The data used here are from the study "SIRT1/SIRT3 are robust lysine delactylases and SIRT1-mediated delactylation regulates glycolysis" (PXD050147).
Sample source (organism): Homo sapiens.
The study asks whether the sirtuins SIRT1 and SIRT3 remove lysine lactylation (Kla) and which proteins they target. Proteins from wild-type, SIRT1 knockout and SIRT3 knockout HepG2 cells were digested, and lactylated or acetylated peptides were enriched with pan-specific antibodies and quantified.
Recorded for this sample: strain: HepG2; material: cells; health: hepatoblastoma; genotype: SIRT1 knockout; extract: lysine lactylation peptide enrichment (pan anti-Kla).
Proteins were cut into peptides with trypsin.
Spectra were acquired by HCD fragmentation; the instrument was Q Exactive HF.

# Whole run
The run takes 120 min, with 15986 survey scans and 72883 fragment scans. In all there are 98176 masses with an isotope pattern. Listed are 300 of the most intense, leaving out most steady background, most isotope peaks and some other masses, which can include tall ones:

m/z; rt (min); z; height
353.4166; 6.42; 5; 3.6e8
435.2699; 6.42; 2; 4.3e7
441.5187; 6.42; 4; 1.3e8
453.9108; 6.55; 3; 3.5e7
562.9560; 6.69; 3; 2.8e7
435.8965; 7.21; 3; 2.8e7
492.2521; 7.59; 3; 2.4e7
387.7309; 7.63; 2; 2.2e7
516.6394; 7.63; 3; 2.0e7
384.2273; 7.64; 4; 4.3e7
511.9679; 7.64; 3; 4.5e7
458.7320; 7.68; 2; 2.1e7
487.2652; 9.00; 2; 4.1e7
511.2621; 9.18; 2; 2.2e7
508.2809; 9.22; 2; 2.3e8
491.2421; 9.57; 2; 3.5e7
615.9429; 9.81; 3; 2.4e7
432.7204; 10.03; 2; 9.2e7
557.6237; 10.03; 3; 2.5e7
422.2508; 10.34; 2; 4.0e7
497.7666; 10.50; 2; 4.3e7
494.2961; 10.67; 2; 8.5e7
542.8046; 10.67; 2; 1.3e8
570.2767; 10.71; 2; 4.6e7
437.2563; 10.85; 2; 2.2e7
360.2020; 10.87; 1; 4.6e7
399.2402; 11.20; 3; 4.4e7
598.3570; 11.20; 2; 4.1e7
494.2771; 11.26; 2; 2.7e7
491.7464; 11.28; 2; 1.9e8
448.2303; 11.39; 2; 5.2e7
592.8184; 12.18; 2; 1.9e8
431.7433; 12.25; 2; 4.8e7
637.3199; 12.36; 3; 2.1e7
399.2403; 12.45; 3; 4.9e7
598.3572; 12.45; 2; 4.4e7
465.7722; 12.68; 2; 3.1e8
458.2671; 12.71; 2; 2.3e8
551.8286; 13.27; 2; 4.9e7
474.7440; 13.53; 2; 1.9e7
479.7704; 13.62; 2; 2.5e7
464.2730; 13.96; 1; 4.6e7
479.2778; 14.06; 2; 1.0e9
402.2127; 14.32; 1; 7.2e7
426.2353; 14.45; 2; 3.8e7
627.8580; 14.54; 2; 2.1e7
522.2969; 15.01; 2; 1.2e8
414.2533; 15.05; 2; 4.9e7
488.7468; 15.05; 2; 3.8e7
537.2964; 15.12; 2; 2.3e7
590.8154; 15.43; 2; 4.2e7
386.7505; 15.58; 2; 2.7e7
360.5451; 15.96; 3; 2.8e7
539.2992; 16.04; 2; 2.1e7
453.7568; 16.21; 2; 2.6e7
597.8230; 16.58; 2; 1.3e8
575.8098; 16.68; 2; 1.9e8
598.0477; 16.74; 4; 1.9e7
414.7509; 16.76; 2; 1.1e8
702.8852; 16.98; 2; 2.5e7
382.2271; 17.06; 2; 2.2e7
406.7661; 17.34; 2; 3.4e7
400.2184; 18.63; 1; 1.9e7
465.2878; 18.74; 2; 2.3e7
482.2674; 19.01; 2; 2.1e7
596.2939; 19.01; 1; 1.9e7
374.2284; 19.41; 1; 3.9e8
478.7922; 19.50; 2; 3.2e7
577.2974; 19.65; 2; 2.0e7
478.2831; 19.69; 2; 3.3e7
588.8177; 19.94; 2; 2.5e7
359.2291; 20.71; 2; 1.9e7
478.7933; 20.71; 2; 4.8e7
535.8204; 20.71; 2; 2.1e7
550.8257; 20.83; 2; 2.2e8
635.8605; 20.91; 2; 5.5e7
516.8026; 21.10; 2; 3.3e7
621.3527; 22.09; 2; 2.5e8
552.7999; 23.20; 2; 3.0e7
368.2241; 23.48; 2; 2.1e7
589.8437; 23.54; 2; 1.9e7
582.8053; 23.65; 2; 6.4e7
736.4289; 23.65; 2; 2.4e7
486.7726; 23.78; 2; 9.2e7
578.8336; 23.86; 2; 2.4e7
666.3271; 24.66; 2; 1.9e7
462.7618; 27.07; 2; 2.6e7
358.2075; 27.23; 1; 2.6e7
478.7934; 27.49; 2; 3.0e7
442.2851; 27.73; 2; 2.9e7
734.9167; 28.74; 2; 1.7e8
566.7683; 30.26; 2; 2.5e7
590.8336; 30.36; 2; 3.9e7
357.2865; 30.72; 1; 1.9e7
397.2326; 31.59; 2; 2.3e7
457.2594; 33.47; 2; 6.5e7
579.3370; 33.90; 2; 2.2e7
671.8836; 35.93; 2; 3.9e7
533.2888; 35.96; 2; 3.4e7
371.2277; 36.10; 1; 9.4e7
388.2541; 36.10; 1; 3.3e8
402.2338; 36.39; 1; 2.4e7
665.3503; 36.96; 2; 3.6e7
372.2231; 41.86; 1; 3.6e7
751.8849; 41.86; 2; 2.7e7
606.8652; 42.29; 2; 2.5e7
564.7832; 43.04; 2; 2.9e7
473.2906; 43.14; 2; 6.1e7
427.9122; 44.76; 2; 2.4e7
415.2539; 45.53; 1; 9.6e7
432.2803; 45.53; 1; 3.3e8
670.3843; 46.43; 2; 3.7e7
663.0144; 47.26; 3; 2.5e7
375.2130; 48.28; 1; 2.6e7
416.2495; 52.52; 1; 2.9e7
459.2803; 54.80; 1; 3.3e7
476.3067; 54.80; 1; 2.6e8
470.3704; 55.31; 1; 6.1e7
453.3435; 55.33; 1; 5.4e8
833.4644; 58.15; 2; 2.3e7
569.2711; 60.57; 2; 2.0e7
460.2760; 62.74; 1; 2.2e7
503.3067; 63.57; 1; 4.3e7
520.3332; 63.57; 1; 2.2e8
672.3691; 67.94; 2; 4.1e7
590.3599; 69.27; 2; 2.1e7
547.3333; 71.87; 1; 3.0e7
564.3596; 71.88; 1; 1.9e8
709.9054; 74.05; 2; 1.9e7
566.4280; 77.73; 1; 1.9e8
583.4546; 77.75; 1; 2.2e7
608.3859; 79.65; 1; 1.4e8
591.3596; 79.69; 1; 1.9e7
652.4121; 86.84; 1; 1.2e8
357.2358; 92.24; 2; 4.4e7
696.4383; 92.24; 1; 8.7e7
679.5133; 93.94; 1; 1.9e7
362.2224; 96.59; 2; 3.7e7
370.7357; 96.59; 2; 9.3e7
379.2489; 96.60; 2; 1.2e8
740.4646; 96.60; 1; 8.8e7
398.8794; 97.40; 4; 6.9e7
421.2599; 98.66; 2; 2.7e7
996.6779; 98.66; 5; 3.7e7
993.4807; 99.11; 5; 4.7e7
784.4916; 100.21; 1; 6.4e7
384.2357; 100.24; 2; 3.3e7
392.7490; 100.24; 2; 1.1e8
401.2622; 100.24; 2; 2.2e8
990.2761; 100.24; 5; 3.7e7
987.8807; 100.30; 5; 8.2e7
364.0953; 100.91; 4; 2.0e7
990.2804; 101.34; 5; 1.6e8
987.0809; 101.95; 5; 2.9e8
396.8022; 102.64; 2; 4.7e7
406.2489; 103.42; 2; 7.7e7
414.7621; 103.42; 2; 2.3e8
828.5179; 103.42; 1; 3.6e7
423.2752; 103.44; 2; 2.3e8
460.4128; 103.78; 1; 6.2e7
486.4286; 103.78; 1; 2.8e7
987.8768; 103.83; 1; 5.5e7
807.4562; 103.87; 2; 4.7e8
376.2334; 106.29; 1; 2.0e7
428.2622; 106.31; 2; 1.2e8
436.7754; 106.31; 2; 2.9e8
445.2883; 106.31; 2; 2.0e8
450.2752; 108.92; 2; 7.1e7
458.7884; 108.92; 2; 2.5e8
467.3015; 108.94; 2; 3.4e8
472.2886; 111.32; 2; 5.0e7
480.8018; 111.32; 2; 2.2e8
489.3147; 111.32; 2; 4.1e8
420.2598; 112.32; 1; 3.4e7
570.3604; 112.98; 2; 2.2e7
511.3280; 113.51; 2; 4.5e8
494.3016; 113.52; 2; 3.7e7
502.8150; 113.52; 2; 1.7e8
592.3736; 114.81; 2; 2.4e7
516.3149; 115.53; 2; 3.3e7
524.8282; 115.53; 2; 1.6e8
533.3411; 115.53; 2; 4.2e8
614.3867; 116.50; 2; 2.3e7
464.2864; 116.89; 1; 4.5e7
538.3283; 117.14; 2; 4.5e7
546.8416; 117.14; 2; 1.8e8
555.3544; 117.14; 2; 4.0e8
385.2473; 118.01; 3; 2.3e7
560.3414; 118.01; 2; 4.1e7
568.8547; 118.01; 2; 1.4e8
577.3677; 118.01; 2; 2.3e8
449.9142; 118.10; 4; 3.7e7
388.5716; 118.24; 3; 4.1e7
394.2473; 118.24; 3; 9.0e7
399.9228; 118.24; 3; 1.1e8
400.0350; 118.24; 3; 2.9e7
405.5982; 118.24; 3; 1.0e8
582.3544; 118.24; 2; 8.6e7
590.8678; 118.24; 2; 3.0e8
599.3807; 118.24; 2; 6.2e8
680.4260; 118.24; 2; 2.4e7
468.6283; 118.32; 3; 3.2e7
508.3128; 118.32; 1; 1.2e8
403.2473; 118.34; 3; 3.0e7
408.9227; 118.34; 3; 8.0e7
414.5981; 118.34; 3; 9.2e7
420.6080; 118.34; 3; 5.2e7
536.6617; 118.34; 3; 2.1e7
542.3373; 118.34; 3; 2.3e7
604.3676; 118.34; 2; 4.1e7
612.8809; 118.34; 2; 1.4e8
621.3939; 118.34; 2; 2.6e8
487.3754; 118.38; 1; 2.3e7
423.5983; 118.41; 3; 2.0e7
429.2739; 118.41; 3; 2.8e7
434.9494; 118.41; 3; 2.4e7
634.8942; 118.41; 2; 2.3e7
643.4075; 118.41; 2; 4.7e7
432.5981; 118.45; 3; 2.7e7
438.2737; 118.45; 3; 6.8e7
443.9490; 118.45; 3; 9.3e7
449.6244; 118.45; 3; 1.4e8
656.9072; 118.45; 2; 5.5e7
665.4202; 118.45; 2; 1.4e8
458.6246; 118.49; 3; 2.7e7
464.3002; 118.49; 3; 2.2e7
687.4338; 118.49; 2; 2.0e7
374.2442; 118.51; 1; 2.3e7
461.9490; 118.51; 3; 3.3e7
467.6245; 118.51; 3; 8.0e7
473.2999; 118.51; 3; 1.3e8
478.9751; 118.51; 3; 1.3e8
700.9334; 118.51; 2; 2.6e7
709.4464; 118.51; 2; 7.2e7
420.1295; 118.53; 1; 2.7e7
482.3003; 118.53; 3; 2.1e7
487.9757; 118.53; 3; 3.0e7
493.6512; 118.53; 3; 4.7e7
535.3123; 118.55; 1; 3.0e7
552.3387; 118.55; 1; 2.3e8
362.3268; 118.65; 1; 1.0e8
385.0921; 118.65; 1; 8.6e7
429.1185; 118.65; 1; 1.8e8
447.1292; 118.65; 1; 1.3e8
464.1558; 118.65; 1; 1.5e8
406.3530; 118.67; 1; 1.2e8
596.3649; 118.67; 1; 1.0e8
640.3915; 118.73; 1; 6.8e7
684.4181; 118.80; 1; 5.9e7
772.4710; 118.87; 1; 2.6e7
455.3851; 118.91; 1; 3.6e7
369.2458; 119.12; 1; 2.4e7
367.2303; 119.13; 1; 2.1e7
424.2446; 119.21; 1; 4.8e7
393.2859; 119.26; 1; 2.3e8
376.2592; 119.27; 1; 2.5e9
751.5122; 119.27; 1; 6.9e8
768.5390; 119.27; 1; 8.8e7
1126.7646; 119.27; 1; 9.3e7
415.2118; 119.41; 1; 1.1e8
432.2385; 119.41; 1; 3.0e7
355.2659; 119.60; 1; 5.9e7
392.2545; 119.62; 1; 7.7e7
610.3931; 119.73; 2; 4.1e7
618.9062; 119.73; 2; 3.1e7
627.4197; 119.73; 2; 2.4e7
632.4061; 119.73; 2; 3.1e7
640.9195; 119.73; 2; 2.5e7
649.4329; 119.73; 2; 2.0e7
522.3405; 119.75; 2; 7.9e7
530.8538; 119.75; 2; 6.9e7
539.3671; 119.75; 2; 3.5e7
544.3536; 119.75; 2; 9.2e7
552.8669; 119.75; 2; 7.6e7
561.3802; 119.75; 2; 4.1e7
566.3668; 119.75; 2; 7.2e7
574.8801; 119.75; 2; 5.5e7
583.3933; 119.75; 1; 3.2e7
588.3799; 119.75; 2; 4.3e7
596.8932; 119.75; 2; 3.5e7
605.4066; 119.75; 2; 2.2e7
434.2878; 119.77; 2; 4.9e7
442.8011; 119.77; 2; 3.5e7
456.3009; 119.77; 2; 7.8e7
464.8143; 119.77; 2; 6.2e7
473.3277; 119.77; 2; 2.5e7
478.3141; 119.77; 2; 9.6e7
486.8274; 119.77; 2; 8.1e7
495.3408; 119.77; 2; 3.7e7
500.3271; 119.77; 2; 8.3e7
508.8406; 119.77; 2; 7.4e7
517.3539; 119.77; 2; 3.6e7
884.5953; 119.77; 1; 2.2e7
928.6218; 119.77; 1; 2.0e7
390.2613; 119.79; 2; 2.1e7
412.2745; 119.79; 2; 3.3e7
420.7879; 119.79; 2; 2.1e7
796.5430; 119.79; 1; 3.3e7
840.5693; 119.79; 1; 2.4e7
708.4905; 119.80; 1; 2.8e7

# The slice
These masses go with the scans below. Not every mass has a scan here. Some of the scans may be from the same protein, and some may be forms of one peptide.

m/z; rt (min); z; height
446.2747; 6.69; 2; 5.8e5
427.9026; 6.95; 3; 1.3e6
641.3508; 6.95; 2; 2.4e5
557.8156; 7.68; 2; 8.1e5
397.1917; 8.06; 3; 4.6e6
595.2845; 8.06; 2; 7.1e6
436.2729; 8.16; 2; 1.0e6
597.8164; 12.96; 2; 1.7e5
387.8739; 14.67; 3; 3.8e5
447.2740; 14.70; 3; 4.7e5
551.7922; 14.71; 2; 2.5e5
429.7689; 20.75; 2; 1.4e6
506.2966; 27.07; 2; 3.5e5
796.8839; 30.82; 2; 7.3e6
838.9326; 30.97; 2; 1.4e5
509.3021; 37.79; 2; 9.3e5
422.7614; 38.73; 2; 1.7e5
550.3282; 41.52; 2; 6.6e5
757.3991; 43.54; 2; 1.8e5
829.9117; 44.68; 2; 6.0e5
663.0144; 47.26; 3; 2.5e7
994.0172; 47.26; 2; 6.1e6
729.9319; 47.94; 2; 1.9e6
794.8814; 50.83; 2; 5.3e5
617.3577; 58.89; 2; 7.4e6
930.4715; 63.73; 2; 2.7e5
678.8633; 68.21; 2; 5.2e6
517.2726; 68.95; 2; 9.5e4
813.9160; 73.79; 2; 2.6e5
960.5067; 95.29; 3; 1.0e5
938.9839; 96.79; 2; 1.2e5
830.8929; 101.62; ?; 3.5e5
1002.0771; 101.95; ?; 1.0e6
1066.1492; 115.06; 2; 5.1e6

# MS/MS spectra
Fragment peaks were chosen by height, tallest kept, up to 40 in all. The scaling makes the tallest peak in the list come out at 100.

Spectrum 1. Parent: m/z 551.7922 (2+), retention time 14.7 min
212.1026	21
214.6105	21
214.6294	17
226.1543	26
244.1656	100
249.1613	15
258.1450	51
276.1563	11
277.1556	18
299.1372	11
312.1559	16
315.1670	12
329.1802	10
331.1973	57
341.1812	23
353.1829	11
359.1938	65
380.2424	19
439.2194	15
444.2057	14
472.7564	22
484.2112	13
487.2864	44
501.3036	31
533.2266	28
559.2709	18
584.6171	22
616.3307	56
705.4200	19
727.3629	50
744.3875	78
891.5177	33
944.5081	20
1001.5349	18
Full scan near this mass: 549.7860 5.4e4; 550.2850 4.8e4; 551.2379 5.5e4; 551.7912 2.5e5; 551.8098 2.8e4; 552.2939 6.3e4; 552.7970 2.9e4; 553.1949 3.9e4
Leading candidate: TGK(lac)QDGLSPK (probable, 90%)
From: SH3 and PX domain-containing protein 2B (SH3PXD2B, A1X283)
Explained peaks:
mz,ion
244.1656,y2
331.1973,y3
501.3036,y5
616.3307,y6
744.3875,y7
944.5081,y8
472.7564,y8(2+)
1001.5349,y9
359.1938,b3
226.1543,y2-H2O
727.3629,y7-NH3
341.1812,b3-H2O
258.1450,GK(lac) internal
329.1802,K(lac)Q internal
444.2057,K(lac)QD internal

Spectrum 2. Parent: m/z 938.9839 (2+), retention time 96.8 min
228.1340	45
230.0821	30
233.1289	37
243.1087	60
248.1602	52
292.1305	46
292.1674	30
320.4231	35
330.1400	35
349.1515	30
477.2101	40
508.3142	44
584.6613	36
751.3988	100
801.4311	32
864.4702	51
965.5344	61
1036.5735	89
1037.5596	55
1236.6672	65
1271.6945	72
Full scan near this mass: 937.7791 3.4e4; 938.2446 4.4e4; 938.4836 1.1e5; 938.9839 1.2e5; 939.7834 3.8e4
Leading candidate: FSNQYK(lac)ATIGADFLTK selected as M+1 (probable, 90%)
From: Ras-related protein Rab-7a (RAB7A, P51149)
Explained peaks:
mz,ion
248.1602,y2
508.3142,y4
751.3988,y7
965.5344,y9
1036.5735,y10
1236.6672,y11
349.1515,b3
477.2101,b4
243.1087,NQ internal
292.1305,QY internal
330.1400,SNQ internal

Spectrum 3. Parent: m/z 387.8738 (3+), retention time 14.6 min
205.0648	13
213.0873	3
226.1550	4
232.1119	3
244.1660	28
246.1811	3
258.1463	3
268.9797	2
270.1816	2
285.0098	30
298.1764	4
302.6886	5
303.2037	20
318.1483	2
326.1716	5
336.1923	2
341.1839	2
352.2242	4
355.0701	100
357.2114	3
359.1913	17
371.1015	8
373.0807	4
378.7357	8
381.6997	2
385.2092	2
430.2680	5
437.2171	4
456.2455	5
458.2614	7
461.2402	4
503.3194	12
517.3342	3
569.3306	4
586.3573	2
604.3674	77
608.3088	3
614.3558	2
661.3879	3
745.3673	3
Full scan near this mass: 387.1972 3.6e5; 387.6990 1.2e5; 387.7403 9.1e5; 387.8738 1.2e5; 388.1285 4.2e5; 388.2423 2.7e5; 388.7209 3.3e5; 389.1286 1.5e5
Leading candidate: no confident match

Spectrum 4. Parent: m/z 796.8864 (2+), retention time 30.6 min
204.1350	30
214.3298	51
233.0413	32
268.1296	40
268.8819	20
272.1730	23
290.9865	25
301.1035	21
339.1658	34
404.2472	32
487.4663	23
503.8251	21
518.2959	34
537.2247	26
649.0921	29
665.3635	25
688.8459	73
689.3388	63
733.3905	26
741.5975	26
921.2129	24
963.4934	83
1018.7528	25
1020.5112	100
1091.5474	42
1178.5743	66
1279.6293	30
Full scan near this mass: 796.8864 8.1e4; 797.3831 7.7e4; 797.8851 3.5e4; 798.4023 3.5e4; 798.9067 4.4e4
Leading candidate: DTPTSAGPNSFNK(lac)GK (likely, 75%)
From: PEST proteolytic signal-containing nuclear protein (PCNP, Q8WW12), if the peptide is right
Explained peaks:
mz,ion
204.1350,y2
404.2472,y3
518.2959,y4
665.3635,y5
963.4934,y8
1020.5112,y9
1091.5474,y10
1178.5743,y11
1279.6293,y12
688.8459,y13(2+)

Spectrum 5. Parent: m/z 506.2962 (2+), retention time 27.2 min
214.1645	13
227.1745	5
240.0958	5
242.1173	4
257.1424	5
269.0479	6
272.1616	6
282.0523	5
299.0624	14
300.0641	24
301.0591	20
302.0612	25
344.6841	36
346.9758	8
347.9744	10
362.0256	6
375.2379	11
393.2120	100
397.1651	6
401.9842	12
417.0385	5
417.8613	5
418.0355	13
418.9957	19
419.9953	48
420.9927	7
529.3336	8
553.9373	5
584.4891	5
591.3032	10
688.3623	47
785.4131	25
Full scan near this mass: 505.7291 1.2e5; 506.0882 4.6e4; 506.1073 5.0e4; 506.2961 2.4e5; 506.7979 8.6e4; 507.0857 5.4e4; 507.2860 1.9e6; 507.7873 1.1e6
Leading candidate: LLPPSEK(lac)R (probable, 90%)
From: Heterogeneous nuclear ribonucleoprotein U-like protein 2 (HNRNPUL2, Q1KMD3)
Explained peaks:
mz,ion
375.2379,y2
591.3032,y4
688.3623,y5
344.6841,y5(2+)
785.4131,y6
393.2120,y6(2+)
227.1745,b2

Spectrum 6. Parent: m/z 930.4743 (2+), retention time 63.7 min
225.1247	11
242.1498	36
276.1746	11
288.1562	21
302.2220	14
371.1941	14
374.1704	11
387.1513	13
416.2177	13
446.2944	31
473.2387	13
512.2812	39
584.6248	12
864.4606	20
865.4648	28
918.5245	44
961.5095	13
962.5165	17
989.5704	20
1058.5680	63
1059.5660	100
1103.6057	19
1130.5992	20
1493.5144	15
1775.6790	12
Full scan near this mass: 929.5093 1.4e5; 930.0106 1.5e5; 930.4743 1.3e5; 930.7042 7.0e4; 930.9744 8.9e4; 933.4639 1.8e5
Leading candidate: LQEEQENAPEFVK(lac)VK (unlikely, 35%)
From: Protein FAM107B (FAM107B, Q9H098), if the peptide is right
Explained peaks:
mz,ion
446.2944,y3
918.5245,y7
989.5704,y8
1103.6057,y9
242.1498,b2
371.1941,b3
225.1247,b2-NH3
374.1704,PEF internal
387.1513,QEE internal
473.2387,PEFV internal

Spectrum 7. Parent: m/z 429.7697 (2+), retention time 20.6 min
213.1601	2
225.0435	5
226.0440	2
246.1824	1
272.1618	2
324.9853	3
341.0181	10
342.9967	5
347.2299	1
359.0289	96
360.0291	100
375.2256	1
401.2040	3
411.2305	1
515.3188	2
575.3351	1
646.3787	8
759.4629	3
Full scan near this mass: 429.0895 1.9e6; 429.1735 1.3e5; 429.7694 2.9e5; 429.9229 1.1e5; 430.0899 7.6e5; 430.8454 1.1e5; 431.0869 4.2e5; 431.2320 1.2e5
Leading candidate: VLAK(lac)EVK (possible, 40%)
From: SH3 and PX domain-containing protein 2B (SH3PXD2B, A1X283), if the peptide is right
Explained peaks:
mz,ion
246.1824,y2
375.2256,y3
575.3351,y4
646.3787,y5
759.4629,y6
213.1601,b2

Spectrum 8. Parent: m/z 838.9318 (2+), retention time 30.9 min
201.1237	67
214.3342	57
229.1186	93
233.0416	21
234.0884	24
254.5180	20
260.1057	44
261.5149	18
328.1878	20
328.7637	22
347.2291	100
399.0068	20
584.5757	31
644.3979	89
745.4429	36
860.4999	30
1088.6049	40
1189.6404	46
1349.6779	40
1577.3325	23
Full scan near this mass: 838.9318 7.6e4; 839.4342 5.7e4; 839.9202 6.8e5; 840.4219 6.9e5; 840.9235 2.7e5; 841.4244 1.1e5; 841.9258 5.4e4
Leading candidate: EVVC(cam)TTQNTPTVK(lac)K (likely, 75%); alternatively EVVC(cam)TTQNTPTVKK(lac) (unlikely, 10%)
The peaks do not settle the modification site.
From: RecQ-like DNA helicase BLM (BLM, P54132)
Explained peaks, assuming the first:
mz,ion
347.2291,y2
644.3979,y5
745.4429,y6
1088.6049,y9
1189.6404,y10
1349.6779,y11
229.1186,b2
328.1878,b3
201.1237,a2
260.1057,VC(cam) internal

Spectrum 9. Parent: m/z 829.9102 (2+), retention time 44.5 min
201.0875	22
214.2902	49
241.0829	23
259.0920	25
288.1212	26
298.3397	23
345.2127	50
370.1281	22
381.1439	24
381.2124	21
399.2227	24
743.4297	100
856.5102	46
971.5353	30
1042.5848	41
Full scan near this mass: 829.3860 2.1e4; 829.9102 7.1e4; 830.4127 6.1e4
Leading candidate: SAEEEAADLPTK(lac)PTK (unlikely, 35%)
From: PEST proteolytic signal-containing nuclear protein (PCNP, Q8WW12), if the peptide is right
Explained peaks:
mz,ion
345.2127,y3
743.4297,y6
856.5102,y7
971.5353,y8
1042.5848,y9
288.1212,b3
201.0875,AE internal
241.0829,EE-H2O internal
259.0920,EE internal
381.2124,PTK(lac)-H2O internal
399.2227,PTK(lac) internal

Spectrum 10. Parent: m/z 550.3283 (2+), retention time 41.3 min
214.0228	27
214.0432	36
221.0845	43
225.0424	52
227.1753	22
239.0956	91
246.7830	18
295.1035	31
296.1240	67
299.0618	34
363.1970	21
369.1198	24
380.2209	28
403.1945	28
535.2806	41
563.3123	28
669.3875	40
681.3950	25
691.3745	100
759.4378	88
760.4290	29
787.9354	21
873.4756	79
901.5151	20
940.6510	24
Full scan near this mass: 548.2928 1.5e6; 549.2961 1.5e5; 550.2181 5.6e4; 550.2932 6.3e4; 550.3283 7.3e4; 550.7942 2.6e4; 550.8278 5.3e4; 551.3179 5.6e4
Leading candidate: LINPVK(lac)TSR (probable, 90%)
From: Protein FAM107B (FAM107B, Q9H098)
Explained peaks:
mz,ion
363.1970,y3
563.3123,y4
759.4378,y6
380.2209,y6(2+)
873.4756,y7
227.1753,b2

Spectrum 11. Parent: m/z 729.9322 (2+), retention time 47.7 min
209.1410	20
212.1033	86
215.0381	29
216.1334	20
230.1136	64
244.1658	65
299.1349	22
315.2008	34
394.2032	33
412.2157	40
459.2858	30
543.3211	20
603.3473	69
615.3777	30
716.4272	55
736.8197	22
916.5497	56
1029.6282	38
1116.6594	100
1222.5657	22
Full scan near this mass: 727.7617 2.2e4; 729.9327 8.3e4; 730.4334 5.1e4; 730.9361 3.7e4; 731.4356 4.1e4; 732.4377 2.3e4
Leading candidate: ASAISIK(lac)LGSSKPK (likely, 75%)
From: PEST proteolytic signal-containing nuclear protein (PCNP, Q8WW12), if the peptide is right
Explained peaks:
mz,ion
244.1658,y2
459.2858,y4
603.3473,y6
716.4272,y7
916.5497,y8
1029.6282,y9
1116.6594,y10
615.3777,y11(2+)
230.1136,b3
543.3211,b6
212.1033,b3-H2O
412.2157,b5-H2O
216.1334,SK internal

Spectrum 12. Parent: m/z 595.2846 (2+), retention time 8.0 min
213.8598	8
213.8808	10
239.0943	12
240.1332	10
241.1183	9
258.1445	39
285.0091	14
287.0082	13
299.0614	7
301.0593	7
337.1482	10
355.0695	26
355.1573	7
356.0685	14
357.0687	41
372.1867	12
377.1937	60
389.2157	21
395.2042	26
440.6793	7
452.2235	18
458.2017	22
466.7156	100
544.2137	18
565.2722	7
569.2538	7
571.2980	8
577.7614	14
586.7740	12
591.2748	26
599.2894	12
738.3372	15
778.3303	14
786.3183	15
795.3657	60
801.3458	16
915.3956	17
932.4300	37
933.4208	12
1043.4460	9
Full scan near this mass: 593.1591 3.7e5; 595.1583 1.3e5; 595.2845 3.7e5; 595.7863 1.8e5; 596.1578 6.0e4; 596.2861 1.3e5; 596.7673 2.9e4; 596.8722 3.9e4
Leading candidate: GK(lac)HGFSDNQK (likely, 75%)
From: PEST proteolytic signal-containing nuclear protein (PCNP, Q8WW12), if the peptide is right
Explained peaks:
mz,ion
389.2157,y3
591.2748,y5
738.3372,y6
795.3657,y7
932.4300,y8
466.7156,y8(2+)
258.1445,b2
395.2042,b3
452.2235,b4
599.2894,b5
801.3458,b7
915.3956,b8
458.2017,b8(2+)
1043.4460,b9
372.1867,y3-NH3
778.3303,y7-NH3
240.1332,b2-H2O
241.1183,b2-NH3
377.1937,b3-H2O
571.2980,a5
586.7740,parent-NH3(2+)

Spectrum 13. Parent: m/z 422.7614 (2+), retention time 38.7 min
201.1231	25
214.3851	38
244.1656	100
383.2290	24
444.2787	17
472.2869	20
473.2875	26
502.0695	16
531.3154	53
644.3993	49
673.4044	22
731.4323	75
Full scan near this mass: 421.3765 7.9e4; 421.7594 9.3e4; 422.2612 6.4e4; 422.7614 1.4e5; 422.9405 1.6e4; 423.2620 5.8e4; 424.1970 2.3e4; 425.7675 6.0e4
Leading candidate: LSLSK(lac)PK (probable, 90%)
From: RecQ-like DNA helicase BLM (BLM, P54132)
Explained peaks:
mz,ion
244.1656,y2
444.2787,y3
531.3154,y4
644.3993,y5
731.4323,y6
201.1231,b2
383.2290,b4-H2O

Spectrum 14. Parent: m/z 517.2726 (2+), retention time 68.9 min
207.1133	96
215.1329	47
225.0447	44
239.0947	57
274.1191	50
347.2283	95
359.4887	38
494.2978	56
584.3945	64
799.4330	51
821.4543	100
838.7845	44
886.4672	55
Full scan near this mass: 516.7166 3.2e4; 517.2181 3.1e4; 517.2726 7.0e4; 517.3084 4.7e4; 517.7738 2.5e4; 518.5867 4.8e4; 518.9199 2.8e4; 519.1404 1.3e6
Leading candidate: FSGFTFK(lac)K (likely, 80%); alternatively FSGFTFKK(lac) (unlikely, 5%)
The peaks do not settle the modification site.
From: RecQ-like DNA helicase BLM (BLM, P54132)
Explained peaks, assuming the first:
mz,ion
347.2283,y2
494.2978,y3
799.4330,y6
886.4672,y7
274.1191,b3-H2O
207.1133,a2

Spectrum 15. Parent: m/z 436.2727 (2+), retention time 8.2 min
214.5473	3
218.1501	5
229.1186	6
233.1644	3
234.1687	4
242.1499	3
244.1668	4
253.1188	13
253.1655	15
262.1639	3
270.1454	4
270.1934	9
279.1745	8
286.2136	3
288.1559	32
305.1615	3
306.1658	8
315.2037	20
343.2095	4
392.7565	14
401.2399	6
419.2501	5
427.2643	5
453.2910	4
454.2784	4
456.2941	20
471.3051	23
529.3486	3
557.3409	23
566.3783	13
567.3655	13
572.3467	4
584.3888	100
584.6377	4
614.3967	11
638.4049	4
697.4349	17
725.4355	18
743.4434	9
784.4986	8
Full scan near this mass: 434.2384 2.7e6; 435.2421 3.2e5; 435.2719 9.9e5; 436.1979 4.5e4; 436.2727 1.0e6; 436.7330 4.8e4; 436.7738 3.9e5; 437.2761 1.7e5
Leading candidate: SK(lac)LRPAK (probable, 90%)
From: SH3 and PX domain-containing protein 2B (SH3PXD2B, A1X283)
Explained peaks:
mz,ion
218.1501,y2
315.2037,y3
471.3051,y4
584.3888,y5
784.4986,y6
392.7565,y6(2+)
288.1559,b2
401.2399,b3
557.3409,b4
279.1745,b4(2+)
725.4355,b6
453.2910,y4-H2O
454.2784,y4-NH3
567.3655,y5-NH3
270.1454,b2-H2O
529.3486,a4
697.4349,a6
427.2643,parent-H2O(2+)
270.1934,LR internal

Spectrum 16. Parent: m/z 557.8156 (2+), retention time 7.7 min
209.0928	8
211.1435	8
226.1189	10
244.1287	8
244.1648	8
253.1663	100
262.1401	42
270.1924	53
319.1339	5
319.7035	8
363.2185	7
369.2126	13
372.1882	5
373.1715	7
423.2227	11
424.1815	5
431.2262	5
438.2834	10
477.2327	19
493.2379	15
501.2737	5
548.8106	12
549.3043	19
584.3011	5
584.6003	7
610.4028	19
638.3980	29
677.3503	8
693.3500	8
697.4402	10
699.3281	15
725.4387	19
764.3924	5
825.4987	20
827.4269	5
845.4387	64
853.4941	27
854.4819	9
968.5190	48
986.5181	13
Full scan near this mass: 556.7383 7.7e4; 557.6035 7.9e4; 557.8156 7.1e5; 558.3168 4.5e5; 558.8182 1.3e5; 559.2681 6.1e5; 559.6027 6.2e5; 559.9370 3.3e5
Leading candidate: LRPAK(lac)SQDK (probable, 90%)
From: SH3 and PX domain-containing protein 2B (SH3PXD2B, A1X283)
Explained peaks:
mz,ion
262.1401,y2
477.2327,y4
677.3503,y5
845.4387,y7
423.2227,y7(2+)
501.2737,y8(2+)
270.1924,b2
438.2834,b4
638.3980,b5
319.7035,b5(2+)
725.4387,b6
363.2185,b6(2+)
853.4941,b7
968.5190,b8
244.1287,y2-H2O
372.1882,y3-H2O
373.1715,y3-NH3
827.4269,y7-H2O
253.1663,b2-NH3
610.4028,a5
697.4402,a6
825.4987,a7
548.8106,parent-H2O(2+)
549.3043,parent-NH3(2+)
369.2126,PAK(lac) internal
584.3011,PAK(lac)SQ internal
699.3281,PAK(lac)SQD internal

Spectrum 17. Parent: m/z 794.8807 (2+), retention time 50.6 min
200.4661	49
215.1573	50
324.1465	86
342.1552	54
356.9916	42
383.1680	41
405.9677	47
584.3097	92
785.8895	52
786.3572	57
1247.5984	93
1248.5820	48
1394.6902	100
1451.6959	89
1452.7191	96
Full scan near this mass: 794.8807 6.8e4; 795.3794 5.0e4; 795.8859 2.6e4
Leading candidate: HGFSDNQK(lac)LWER (unlikely, 35%)
From: PEST proteolytic signal-containing nuclear protein (PCNP, Q8WW12), if the peptide is right
Explained peaks:
mz,ion
1247.5984,y9
1394.6902,y10
1451.6959,y11
342.1552,b3
324.1465,b3-H2O
786.3572,parent-NH3(2+)

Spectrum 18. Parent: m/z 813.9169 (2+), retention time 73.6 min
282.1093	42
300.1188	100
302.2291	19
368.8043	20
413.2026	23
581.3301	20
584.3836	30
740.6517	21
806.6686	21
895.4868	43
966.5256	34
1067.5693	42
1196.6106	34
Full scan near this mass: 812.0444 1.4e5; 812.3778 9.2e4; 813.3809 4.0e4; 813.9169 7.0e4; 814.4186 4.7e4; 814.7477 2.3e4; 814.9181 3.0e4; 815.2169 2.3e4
Leading candidate: DTTLETALNSK(lac)AYK (unlikely, 35%)
From: SWI/SNF-related matrix-associated actin-dependent regulator of chromatin subfamily A member 2 (SMARCA2, P51531), if the peptide is right
Explained peaks:
mz,ion
581.3301,y4
895.4868,y7
966.5256,y8
1067.5693,y9
1196.6106,y10
300.1188,b3-H2O
413.2026,b4-H2O

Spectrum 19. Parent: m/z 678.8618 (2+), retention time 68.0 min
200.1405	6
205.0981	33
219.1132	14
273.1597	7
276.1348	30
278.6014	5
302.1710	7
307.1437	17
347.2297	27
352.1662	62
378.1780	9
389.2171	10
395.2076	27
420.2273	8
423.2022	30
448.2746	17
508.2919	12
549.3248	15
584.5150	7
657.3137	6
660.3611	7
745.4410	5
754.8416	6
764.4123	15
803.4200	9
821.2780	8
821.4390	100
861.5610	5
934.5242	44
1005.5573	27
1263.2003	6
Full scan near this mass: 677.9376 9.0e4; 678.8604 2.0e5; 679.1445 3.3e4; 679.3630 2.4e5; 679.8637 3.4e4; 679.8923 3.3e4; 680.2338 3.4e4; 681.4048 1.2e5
Leading candidate: FGFAIGSQTTK(lac)K (likely, 75%)
From: PEST proteolytic signal-containing nuclear protein (PCNP, Q8WW12), if the peptide is right
Explained peaks:
mz,ion
347.2297,y2
448.2746,y3
549.3248,y4
764.4123,y6
821.4390,y7
934.5242,y8
1005.5573,y9
205.0981,b2
352.1662,b3
423.2022,b4
660.3611,y5-NH3
803.4200,y7-H2O
395.2076,a4
219.1132,FA internal
276.1348,GFA internal
302.1710,TK(lac) internal
389.2171,GFAI internal

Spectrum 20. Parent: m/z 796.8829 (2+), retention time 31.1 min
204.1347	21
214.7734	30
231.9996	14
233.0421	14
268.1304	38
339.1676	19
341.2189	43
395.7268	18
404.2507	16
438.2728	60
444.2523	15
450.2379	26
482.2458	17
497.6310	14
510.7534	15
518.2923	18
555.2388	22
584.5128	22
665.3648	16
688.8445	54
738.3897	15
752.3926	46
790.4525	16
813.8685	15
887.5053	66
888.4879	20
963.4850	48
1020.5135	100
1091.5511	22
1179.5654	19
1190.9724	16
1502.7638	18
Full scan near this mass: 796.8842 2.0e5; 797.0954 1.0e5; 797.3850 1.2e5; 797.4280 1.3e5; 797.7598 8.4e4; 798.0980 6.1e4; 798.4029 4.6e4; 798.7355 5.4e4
Leading candidate: DTPTSAGPNSFNK(lac)GK (likely, 75%)
From: PEST proteolytic signal-containing nuclear protein (PCNP, Q8WW12), if the peptide is right
Explained peaks:
mz,ion
204.1347,y2
404.2507,y3
518.2923,y4
665.3648,y5
752.3926,y6
963.4850,y8
482.2458,y8(2+)
1020.5135,y9
510.7534,y9(2+)
1091.5511,y10
688.8445,y13(2+)
555.2388,b6-H2O

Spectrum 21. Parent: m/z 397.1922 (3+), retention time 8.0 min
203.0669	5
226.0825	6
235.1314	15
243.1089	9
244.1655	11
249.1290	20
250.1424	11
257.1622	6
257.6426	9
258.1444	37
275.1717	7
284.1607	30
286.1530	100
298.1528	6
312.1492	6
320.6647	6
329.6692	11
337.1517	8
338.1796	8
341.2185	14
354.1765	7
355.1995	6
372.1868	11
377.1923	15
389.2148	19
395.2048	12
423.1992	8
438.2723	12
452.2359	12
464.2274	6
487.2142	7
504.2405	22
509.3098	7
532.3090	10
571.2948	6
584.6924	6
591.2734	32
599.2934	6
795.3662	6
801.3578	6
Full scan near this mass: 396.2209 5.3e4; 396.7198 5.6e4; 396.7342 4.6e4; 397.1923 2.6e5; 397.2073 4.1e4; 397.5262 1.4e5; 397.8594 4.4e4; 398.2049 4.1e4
Leading candidate: GK(lac)HGFSDNQK (likely, 65%)
From: PEST proteolytic signal-containing nuclear protein (PCNP, Q8WW12), if the peptide is right
Explained peaks:
mz,ion
275.1717,y2
389.2148,y3
504.2405,y4
591.2734,y5
795.3662,y7
258.1444,b2
395.2048,b3
599.2934,b5
801.3578,b7
257.1622,y2-H2O
372.1868,y3-NH3
487.2142,y4-NH3
377.1923,b3-H2O

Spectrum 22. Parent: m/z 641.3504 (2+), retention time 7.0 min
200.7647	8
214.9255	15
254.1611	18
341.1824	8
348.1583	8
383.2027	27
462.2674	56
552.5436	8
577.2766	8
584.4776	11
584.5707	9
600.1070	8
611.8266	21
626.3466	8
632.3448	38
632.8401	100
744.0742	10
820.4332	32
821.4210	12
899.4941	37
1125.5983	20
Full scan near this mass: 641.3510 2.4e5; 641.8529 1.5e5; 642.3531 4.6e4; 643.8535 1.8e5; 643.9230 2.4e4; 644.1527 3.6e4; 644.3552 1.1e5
Leading candidate: RPEPKPDK(lac)SR (possible, 40%)
From: SH3 and PX domain-containing protein 2B (SH3PXD2B, A1X283), if the peptide is right
Explained peaks:
mz,ion
462.2674,y3
899.4941,y7
1125.5983,y9
254.1611,b2
383.2027,b3
820.4332,b7
632.3448,parent-H2O(2+)
632.8401,parent-NH3(2+)
341.1824,KPD internal

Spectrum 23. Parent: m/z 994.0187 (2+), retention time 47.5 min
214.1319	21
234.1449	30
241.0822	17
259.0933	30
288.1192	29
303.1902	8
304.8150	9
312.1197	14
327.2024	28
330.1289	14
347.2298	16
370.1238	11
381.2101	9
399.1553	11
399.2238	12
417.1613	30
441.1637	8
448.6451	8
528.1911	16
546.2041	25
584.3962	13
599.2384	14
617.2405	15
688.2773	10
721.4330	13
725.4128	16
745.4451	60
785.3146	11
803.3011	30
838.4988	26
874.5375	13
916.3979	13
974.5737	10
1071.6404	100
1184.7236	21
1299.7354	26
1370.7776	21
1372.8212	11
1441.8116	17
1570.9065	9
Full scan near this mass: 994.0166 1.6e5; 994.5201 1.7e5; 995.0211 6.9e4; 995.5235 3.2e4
Leading candidate: SAEEEAADLPTKPTK(lac)ISK (likely, 70%)
From: PEST proteolytic signal-containing nuclear protein (PCNP, Q8WW12), if the peptide is right
Explained peaks:
mz,ion
234.1449,y2
347.2298,y3
745.4451,y6
1071.6404,y9
1184.7236,y10
1370.7776,y12
288.1192,b3
417.1613,b4
546.2041,b5
617.2405,b6
688.2773,b7
803.3011,b8
399.1553,b4-H2O
528.1911,b5-H2O
241.0822,EE-H2O internal
259.0933,EE internal
312.1197,AEE-H2O internal
327.2024,PTK internal
330.1289,AEE internal
381.2101,PTK(lac)-H2O internal
399.2238,PTK(lac) internal

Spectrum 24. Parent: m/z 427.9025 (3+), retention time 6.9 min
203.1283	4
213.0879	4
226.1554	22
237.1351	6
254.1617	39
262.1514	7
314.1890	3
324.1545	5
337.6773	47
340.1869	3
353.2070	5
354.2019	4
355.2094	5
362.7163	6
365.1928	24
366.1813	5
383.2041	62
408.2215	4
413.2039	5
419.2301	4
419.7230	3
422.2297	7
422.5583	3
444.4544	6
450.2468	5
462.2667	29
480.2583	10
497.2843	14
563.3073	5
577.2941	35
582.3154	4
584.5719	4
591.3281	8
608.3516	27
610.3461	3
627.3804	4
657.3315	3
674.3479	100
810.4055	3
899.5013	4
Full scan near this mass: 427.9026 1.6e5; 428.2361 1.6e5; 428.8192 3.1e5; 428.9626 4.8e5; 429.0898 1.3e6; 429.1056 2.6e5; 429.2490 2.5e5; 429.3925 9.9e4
Leading candidate: RPEPKPDK(lac)SR (probable, 90%)
From: SH3 and PX domain-containing protein 2B (SH3PXD2B, A1X283)
Explained peaks:
mz,ion
262.1514,y2
462.2667,y3
577.2941,y4
674.3479,y5
337.6773,y5(2+)
899.5013,y7
450.2468,y7(2+)
254.1617,b2
383.2041,b3
480.2583,b4
608.3516,b5
353.2070,b6(2+)
237.1351,b2-NH3
365.1928,b3-H2O
366.1813,b3-NH3
591.3281,b5-NH3
355.2094,a3
422.2297,parent-NH3(3+)
213.0879,PD internal
226.1554,PK internal
324.1545,PEP internal
413.2039,PDK(lac) internal

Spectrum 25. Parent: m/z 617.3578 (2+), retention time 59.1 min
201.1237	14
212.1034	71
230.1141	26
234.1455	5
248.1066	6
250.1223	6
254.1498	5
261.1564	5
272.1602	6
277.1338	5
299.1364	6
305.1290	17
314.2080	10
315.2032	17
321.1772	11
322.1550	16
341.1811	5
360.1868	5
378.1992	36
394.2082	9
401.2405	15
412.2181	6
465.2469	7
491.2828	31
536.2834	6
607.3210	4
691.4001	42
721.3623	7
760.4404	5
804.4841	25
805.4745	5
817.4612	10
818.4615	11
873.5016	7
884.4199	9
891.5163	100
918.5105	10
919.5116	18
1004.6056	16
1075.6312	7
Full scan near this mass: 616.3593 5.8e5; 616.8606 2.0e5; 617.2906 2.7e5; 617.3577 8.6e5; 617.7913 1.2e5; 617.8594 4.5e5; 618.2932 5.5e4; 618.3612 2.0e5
Leading candidate: ASAISIK(lac)LGSSK (probable, 90%)
From: PEST proteolytic signal-containing nuclear protein (PCNP, Q8WW12)
Explained peaks:
mz,ion
234.1455,y2
321.1772,y3
378.1992,y4
491.2828,y5
691.4001,y6
804.4841,y7
891.5163,y8
1004.6056,y9
1075.6312,y10
230.1141,b3
360.1868,y4-H2O
873.5016,y8-H2O
212.1034,b3-H2O
412.2181,b5-H2O
201.1237,IS internal
254.1498,SAI-H2O internal
272.1602,SAI internal
314.2080,IK(lac) internal
401.2405,SIK(lac) internal

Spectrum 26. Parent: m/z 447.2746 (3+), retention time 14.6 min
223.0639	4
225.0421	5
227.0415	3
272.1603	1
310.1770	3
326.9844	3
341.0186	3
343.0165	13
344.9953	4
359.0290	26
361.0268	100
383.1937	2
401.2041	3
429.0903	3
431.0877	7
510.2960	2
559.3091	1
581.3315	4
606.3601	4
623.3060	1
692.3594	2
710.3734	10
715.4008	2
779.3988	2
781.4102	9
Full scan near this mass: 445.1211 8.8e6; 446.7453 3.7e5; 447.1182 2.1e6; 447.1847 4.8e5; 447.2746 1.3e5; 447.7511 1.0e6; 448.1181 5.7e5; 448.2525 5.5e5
Leading candidate: KPNLRPISKSK(lac) (unlikely, 20%); alternatively K(lac)PNLRPISKSK (unlikely, 10%); alternatively KPNLRPISK(lac)SK (unlikely, 10%)
The peaks do not settle the modification site.
From: SH3 and PX domain-containing protein 2B (SH3PXD2B, A1X283), if the peptide is right
Explained peaks, assuming the first:
mz,ion
606.3601,y10(2+)

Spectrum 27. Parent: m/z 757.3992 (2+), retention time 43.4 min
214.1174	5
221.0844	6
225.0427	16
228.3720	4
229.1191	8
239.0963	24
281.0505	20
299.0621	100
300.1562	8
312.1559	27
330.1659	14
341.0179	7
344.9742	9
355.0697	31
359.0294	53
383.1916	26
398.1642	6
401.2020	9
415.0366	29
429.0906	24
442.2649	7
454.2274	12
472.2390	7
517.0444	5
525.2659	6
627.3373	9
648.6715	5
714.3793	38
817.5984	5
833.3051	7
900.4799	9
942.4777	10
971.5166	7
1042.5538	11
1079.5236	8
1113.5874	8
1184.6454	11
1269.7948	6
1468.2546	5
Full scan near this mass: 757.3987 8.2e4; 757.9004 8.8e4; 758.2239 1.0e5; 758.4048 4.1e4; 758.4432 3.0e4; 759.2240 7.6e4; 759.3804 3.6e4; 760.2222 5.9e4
Leading candidate: EK(lac)AAAASVPNADGLK (possible, 40%)
From: SH3 and PX domain-containing protein 2B (SH3PXD2B, A1X283), if the peptide is right
Explained peaks:
mz,ion
714.3793,y7
900.4799,y9
971.5166,y10
1042.5538,y11
1113.5874,y12
330.1659,b2
401.2020,b3
472.2390,b4
312.1559,b2-H2O
383.1916,b3-H2O
454.2274,b4-H2O
525.2659,b5-H2O
214.1174,AAA internal
398.1642,PNAD internal

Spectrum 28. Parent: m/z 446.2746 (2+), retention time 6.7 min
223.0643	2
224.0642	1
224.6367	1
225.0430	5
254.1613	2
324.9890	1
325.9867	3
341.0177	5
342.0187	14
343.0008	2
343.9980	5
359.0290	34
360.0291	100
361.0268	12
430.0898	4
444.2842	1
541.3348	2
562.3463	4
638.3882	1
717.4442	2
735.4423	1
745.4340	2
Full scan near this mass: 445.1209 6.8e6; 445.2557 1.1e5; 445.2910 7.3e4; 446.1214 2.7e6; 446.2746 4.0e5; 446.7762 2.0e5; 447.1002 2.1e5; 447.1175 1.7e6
Leading candidate: RPPPPK(lac)K (possible, 40%)
From: SH3 and PX domain-containing protein 2B (SH3PXD2B, A1X283), if the peptide is right
Explained peaks:
mz,ion
444.2842,y3
541.3348,y4
638.3882,y5
735.4423,y6
254.1613,b2
224.6367,b4(2+)
745.4340,b6
717.4442,a6

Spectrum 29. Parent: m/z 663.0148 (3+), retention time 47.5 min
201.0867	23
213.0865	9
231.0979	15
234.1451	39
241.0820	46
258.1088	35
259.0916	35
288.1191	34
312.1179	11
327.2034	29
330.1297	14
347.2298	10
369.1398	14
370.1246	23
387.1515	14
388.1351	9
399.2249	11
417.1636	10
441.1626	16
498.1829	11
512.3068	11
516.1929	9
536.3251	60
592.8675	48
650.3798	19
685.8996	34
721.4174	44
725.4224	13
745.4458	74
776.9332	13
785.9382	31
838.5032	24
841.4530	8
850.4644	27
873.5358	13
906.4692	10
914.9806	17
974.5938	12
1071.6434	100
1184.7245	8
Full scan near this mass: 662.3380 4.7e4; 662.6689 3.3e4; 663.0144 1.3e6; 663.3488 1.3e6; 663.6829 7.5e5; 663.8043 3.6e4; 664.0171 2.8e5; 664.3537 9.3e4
Leading candidate: SAEEEAADLPTKPTK(lac)ISK (likely, 70%)
From: PEST proteolytic signal-containing nuclear protein (PCNP, Q8WW12), if the peptide is right
Explained peaks:
mz,ion
234.1451,y2
347.2298,y3
745.4458,y6
873.5358,y7
974.5938,y8
1071.6434,y9
536.3251,y9(2+)
1184.7245,y10
592.8675,y10(2+)
650.3798,y11(2+)
685.8996,y12(2+)
721.4174,y13(2+)
785.9382,y14(2+)
850.4644,y15(2+)
914.9806,y16(2+)
288.1191,b3
417.1636,b4
776.9332,y14-H2O(2+)
841.4530,y15-H2O(2+)
906.4692,y16-NH3(2+)
201.0867,AE internal
231.0979,EE-CO internal
241.0820,EE-H2O internal
258.1088,AAD internal
259.0916,EE internal
312.1179,AEE-H2O internal
327.2034,PTK internal
330.1297,AEE internal
370.1246,EEE-H2O internal
387.1515,EAAD internal
388.1351,EEE internal
399.2249,PTK(lac) internal
512.3068,PTK(lac)I internal
725.4224,PTKPTK(lac) internal

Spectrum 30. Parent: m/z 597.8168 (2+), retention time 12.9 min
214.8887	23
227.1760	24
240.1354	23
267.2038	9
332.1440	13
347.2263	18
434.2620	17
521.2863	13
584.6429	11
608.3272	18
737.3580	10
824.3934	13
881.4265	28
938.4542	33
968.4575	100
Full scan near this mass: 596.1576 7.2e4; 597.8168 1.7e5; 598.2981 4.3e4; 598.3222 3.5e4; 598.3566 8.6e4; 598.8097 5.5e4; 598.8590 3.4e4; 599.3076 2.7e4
Leading candidate: LLSGSESSSK(lac)K (probable, 85%)
From: Protein FAM133B (FAM133B, Q5BKY9)
Explained peaks:
mz,ion
347.2263,y2
434.2620,y3
521.2863,y4
608.3272,y5
737.3580,y6
824.3934,y7
881.4265,y8
968.4575,y9
227.1760,b2

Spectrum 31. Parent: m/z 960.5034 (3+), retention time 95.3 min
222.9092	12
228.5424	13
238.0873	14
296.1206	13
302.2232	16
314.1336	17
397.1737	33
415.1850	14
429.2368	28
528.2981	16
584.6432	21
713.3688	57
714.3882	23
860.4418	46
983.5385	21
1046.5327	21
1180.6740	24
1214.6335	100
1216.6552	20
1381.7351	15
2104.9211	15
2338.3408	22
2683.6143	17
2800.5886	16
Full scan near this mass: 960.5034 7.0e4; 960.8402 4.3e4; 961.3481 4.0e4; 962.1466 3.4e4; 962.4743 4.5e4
Leading candidate: K(lac)VEVVSPATPVPSETAPASVFPQNGAAR selected as M+1 (possible, 40%)
From: Histone acetyltransferase KAT5 (KAT5, Q92993), if the peptide is right
Explained peaks:
mz,ion
713.3688,y7
860.4418,y8
1046.5327,y10
1214.6335,y12
429.2368,b3
528.2981,b4
983.5385,b9
1216.6552,y25-H2O(2+)
314.1336,PSE internal
415.1850,PSET internal

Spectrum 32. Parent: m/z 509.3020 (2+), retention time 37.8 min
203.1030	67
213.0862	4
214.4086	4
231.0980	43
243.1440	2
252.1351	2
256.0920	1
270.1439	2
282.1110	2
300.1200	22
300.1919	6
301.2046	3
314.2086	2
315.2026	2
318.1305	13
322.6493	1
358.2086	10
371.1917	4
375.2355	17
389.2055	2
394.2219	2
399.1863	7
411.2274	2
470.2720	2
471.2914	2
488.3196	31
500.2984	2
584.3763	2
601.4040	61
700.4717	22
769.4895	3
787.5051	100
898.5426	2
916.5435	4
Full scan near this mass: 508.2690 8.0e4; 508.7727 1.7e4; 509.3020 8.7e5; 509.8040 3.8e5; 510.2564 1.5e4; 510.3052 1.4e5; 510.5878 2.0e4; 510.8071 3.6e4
Leading candidate: TESVLIK(lac)R (probable, 90%)
From: Symplekin (SYMPK, Q92797)
Explained peaks:
mz,ion
375.2355,y2
488.3196,y3
601.4040,y4
301.2046,y4(2+)
700.4717,y5
787.5051,y6
916.5435,y7
231.0980,b2
318.1305,b3
358.2086,y2-NH3
471.2914,y3-NH3
584.3763,y4-NH3
769.4895,y6-H2O
898.5426,y7-H2O
213.0862,b2-H2O
300.1200,b3-H2O
399.1863,b4-H2O
203.1030,a2
500.2984,parent-H2O(2+)
300.1919,SVL internal
314.2086,IK(lac) internal

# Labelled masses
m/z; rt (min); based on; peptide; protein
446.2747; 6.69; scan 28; RPPPPK(lac)K (only a guess); SH3PXD2B, if the peptide is right
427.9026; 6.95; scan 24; RPEPKPDK(lac)SR; SH3PXD2B
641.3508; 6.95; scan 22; RPEPKPDK(lac)SR (only a guess); SH3PXD2B, if the peptide is right
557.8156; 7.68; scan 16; LRPAK(lac)SQDK; SH3PXD2B
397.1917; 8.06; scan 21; GK(lac)HGFSDNQK (uncertain); PCNP, if the peptide is right
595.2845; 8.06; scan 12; GK(lac)HGFSDNQK (uncertain); PCNP, if the peptide is right
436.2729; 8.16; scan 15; SK(lac)LRPAK; SH3PXD2B
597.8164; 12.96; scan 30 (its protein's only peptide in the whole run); LLSGSESSSK(lac)K; FAM133B (rests on one peptide)
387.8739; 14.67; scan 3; unassigned; -
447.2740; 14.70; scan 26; KPNLRPISKSK(lac) (only a guess); SH3PXD2B, if the peptide is right
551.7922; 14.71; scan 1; TGK(lac)QDGLSPK; SH3PXD2B
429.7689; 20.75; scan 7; VLAK(lac)EVK (only a guess); SH3PXD2B, if the peptide is right
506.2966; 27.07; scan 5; LLPPSEK(lac)R; HNRNPUL2
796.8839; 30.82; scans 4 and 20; DTPTSAGPNSFNK(lac)GK (uncertain); PCNP, if the peptide is right
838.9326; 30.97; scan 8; EVVC(cam)TTQNTPTVK(lac)K (site uncertain); BLM
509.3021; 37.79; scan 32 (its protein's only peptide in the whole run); TESVLIK(lac)R; SYMPK (rests on one peptide)
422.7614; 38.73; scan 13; LSLSK(lac)PK; BLM
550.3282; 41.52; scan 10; LINPVK(lac)TSR; FAM107B
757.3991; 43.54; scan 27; EK(lac)AAAASVPNADGLK (only a guess); SH3PXD2B, if the peptide is right
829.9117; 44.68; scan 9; SAEEEAADLPTK(lac)PTK (only a guess); PCNP, if the peptide is right
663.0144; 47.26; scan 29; SAEEEAADLPTKPTK(lac)ISK (uncertain); PCNP, if the peptide is right
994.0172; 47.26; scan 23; SAEEEAADLPTKPTK(lac)ISK (uncertain); PCNP, if the peptide is right
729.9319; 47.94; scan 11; ASAISIK(lac)LGSSKPK (uncertain); PCNP, if the peptide is right
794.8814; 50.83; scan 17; HGFSDNQK(lac)LWER (only a guess); PCNP, if the peptide is right
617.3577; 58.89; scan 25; ASAISIK(lac)LGSSK; PCNP
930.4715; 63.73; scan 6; LQEEQENAPEFVK(lac)VK (only a guess); FAM107B, if the peptide is right
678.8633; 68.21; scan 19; FGFAIGSQTTK(lac)K (uncertain); PCNP, if the peptide is right
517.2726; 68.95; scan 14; FSGFTFK(lac)K (site uncertain); BLM
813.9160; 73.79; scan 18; DTTLETALNSK(lac)AYK (only a guess); SMARCA2, if the peptide is right
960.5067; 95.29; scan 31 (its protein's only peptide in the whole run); K(lac)VEVVSPATPVPSETAPASVFPQNGAAR selected as M+1 (only a guess); KAT5, if the peptide is right (rests on one peptide)
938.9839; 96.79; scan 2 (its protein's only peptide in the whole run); FSNQYK(lac)ATIGADFLTK selected as M+1; RAB7A (rests on one peptide)
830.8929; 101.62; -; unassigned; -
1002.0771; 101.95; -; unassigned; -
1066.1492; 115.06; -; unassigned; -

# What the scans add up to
- Scans 1, 15, 16 and 24: 4 peptides of SH3 and PX domain-containing protein 2B (SH3PXD2B, A1X283). These scans cover residues 577-586, 668-678 and 713-722 of its 911 residues. Scans 7, 22, 26, 27 and 28 may belong here too.
- Scans 8, 13 and 14: 3 peptides of RecQ-like DNA helicase BLM (BLM, P54132). These scans cover residues 25-39 and 117-130 of its 1417 residues.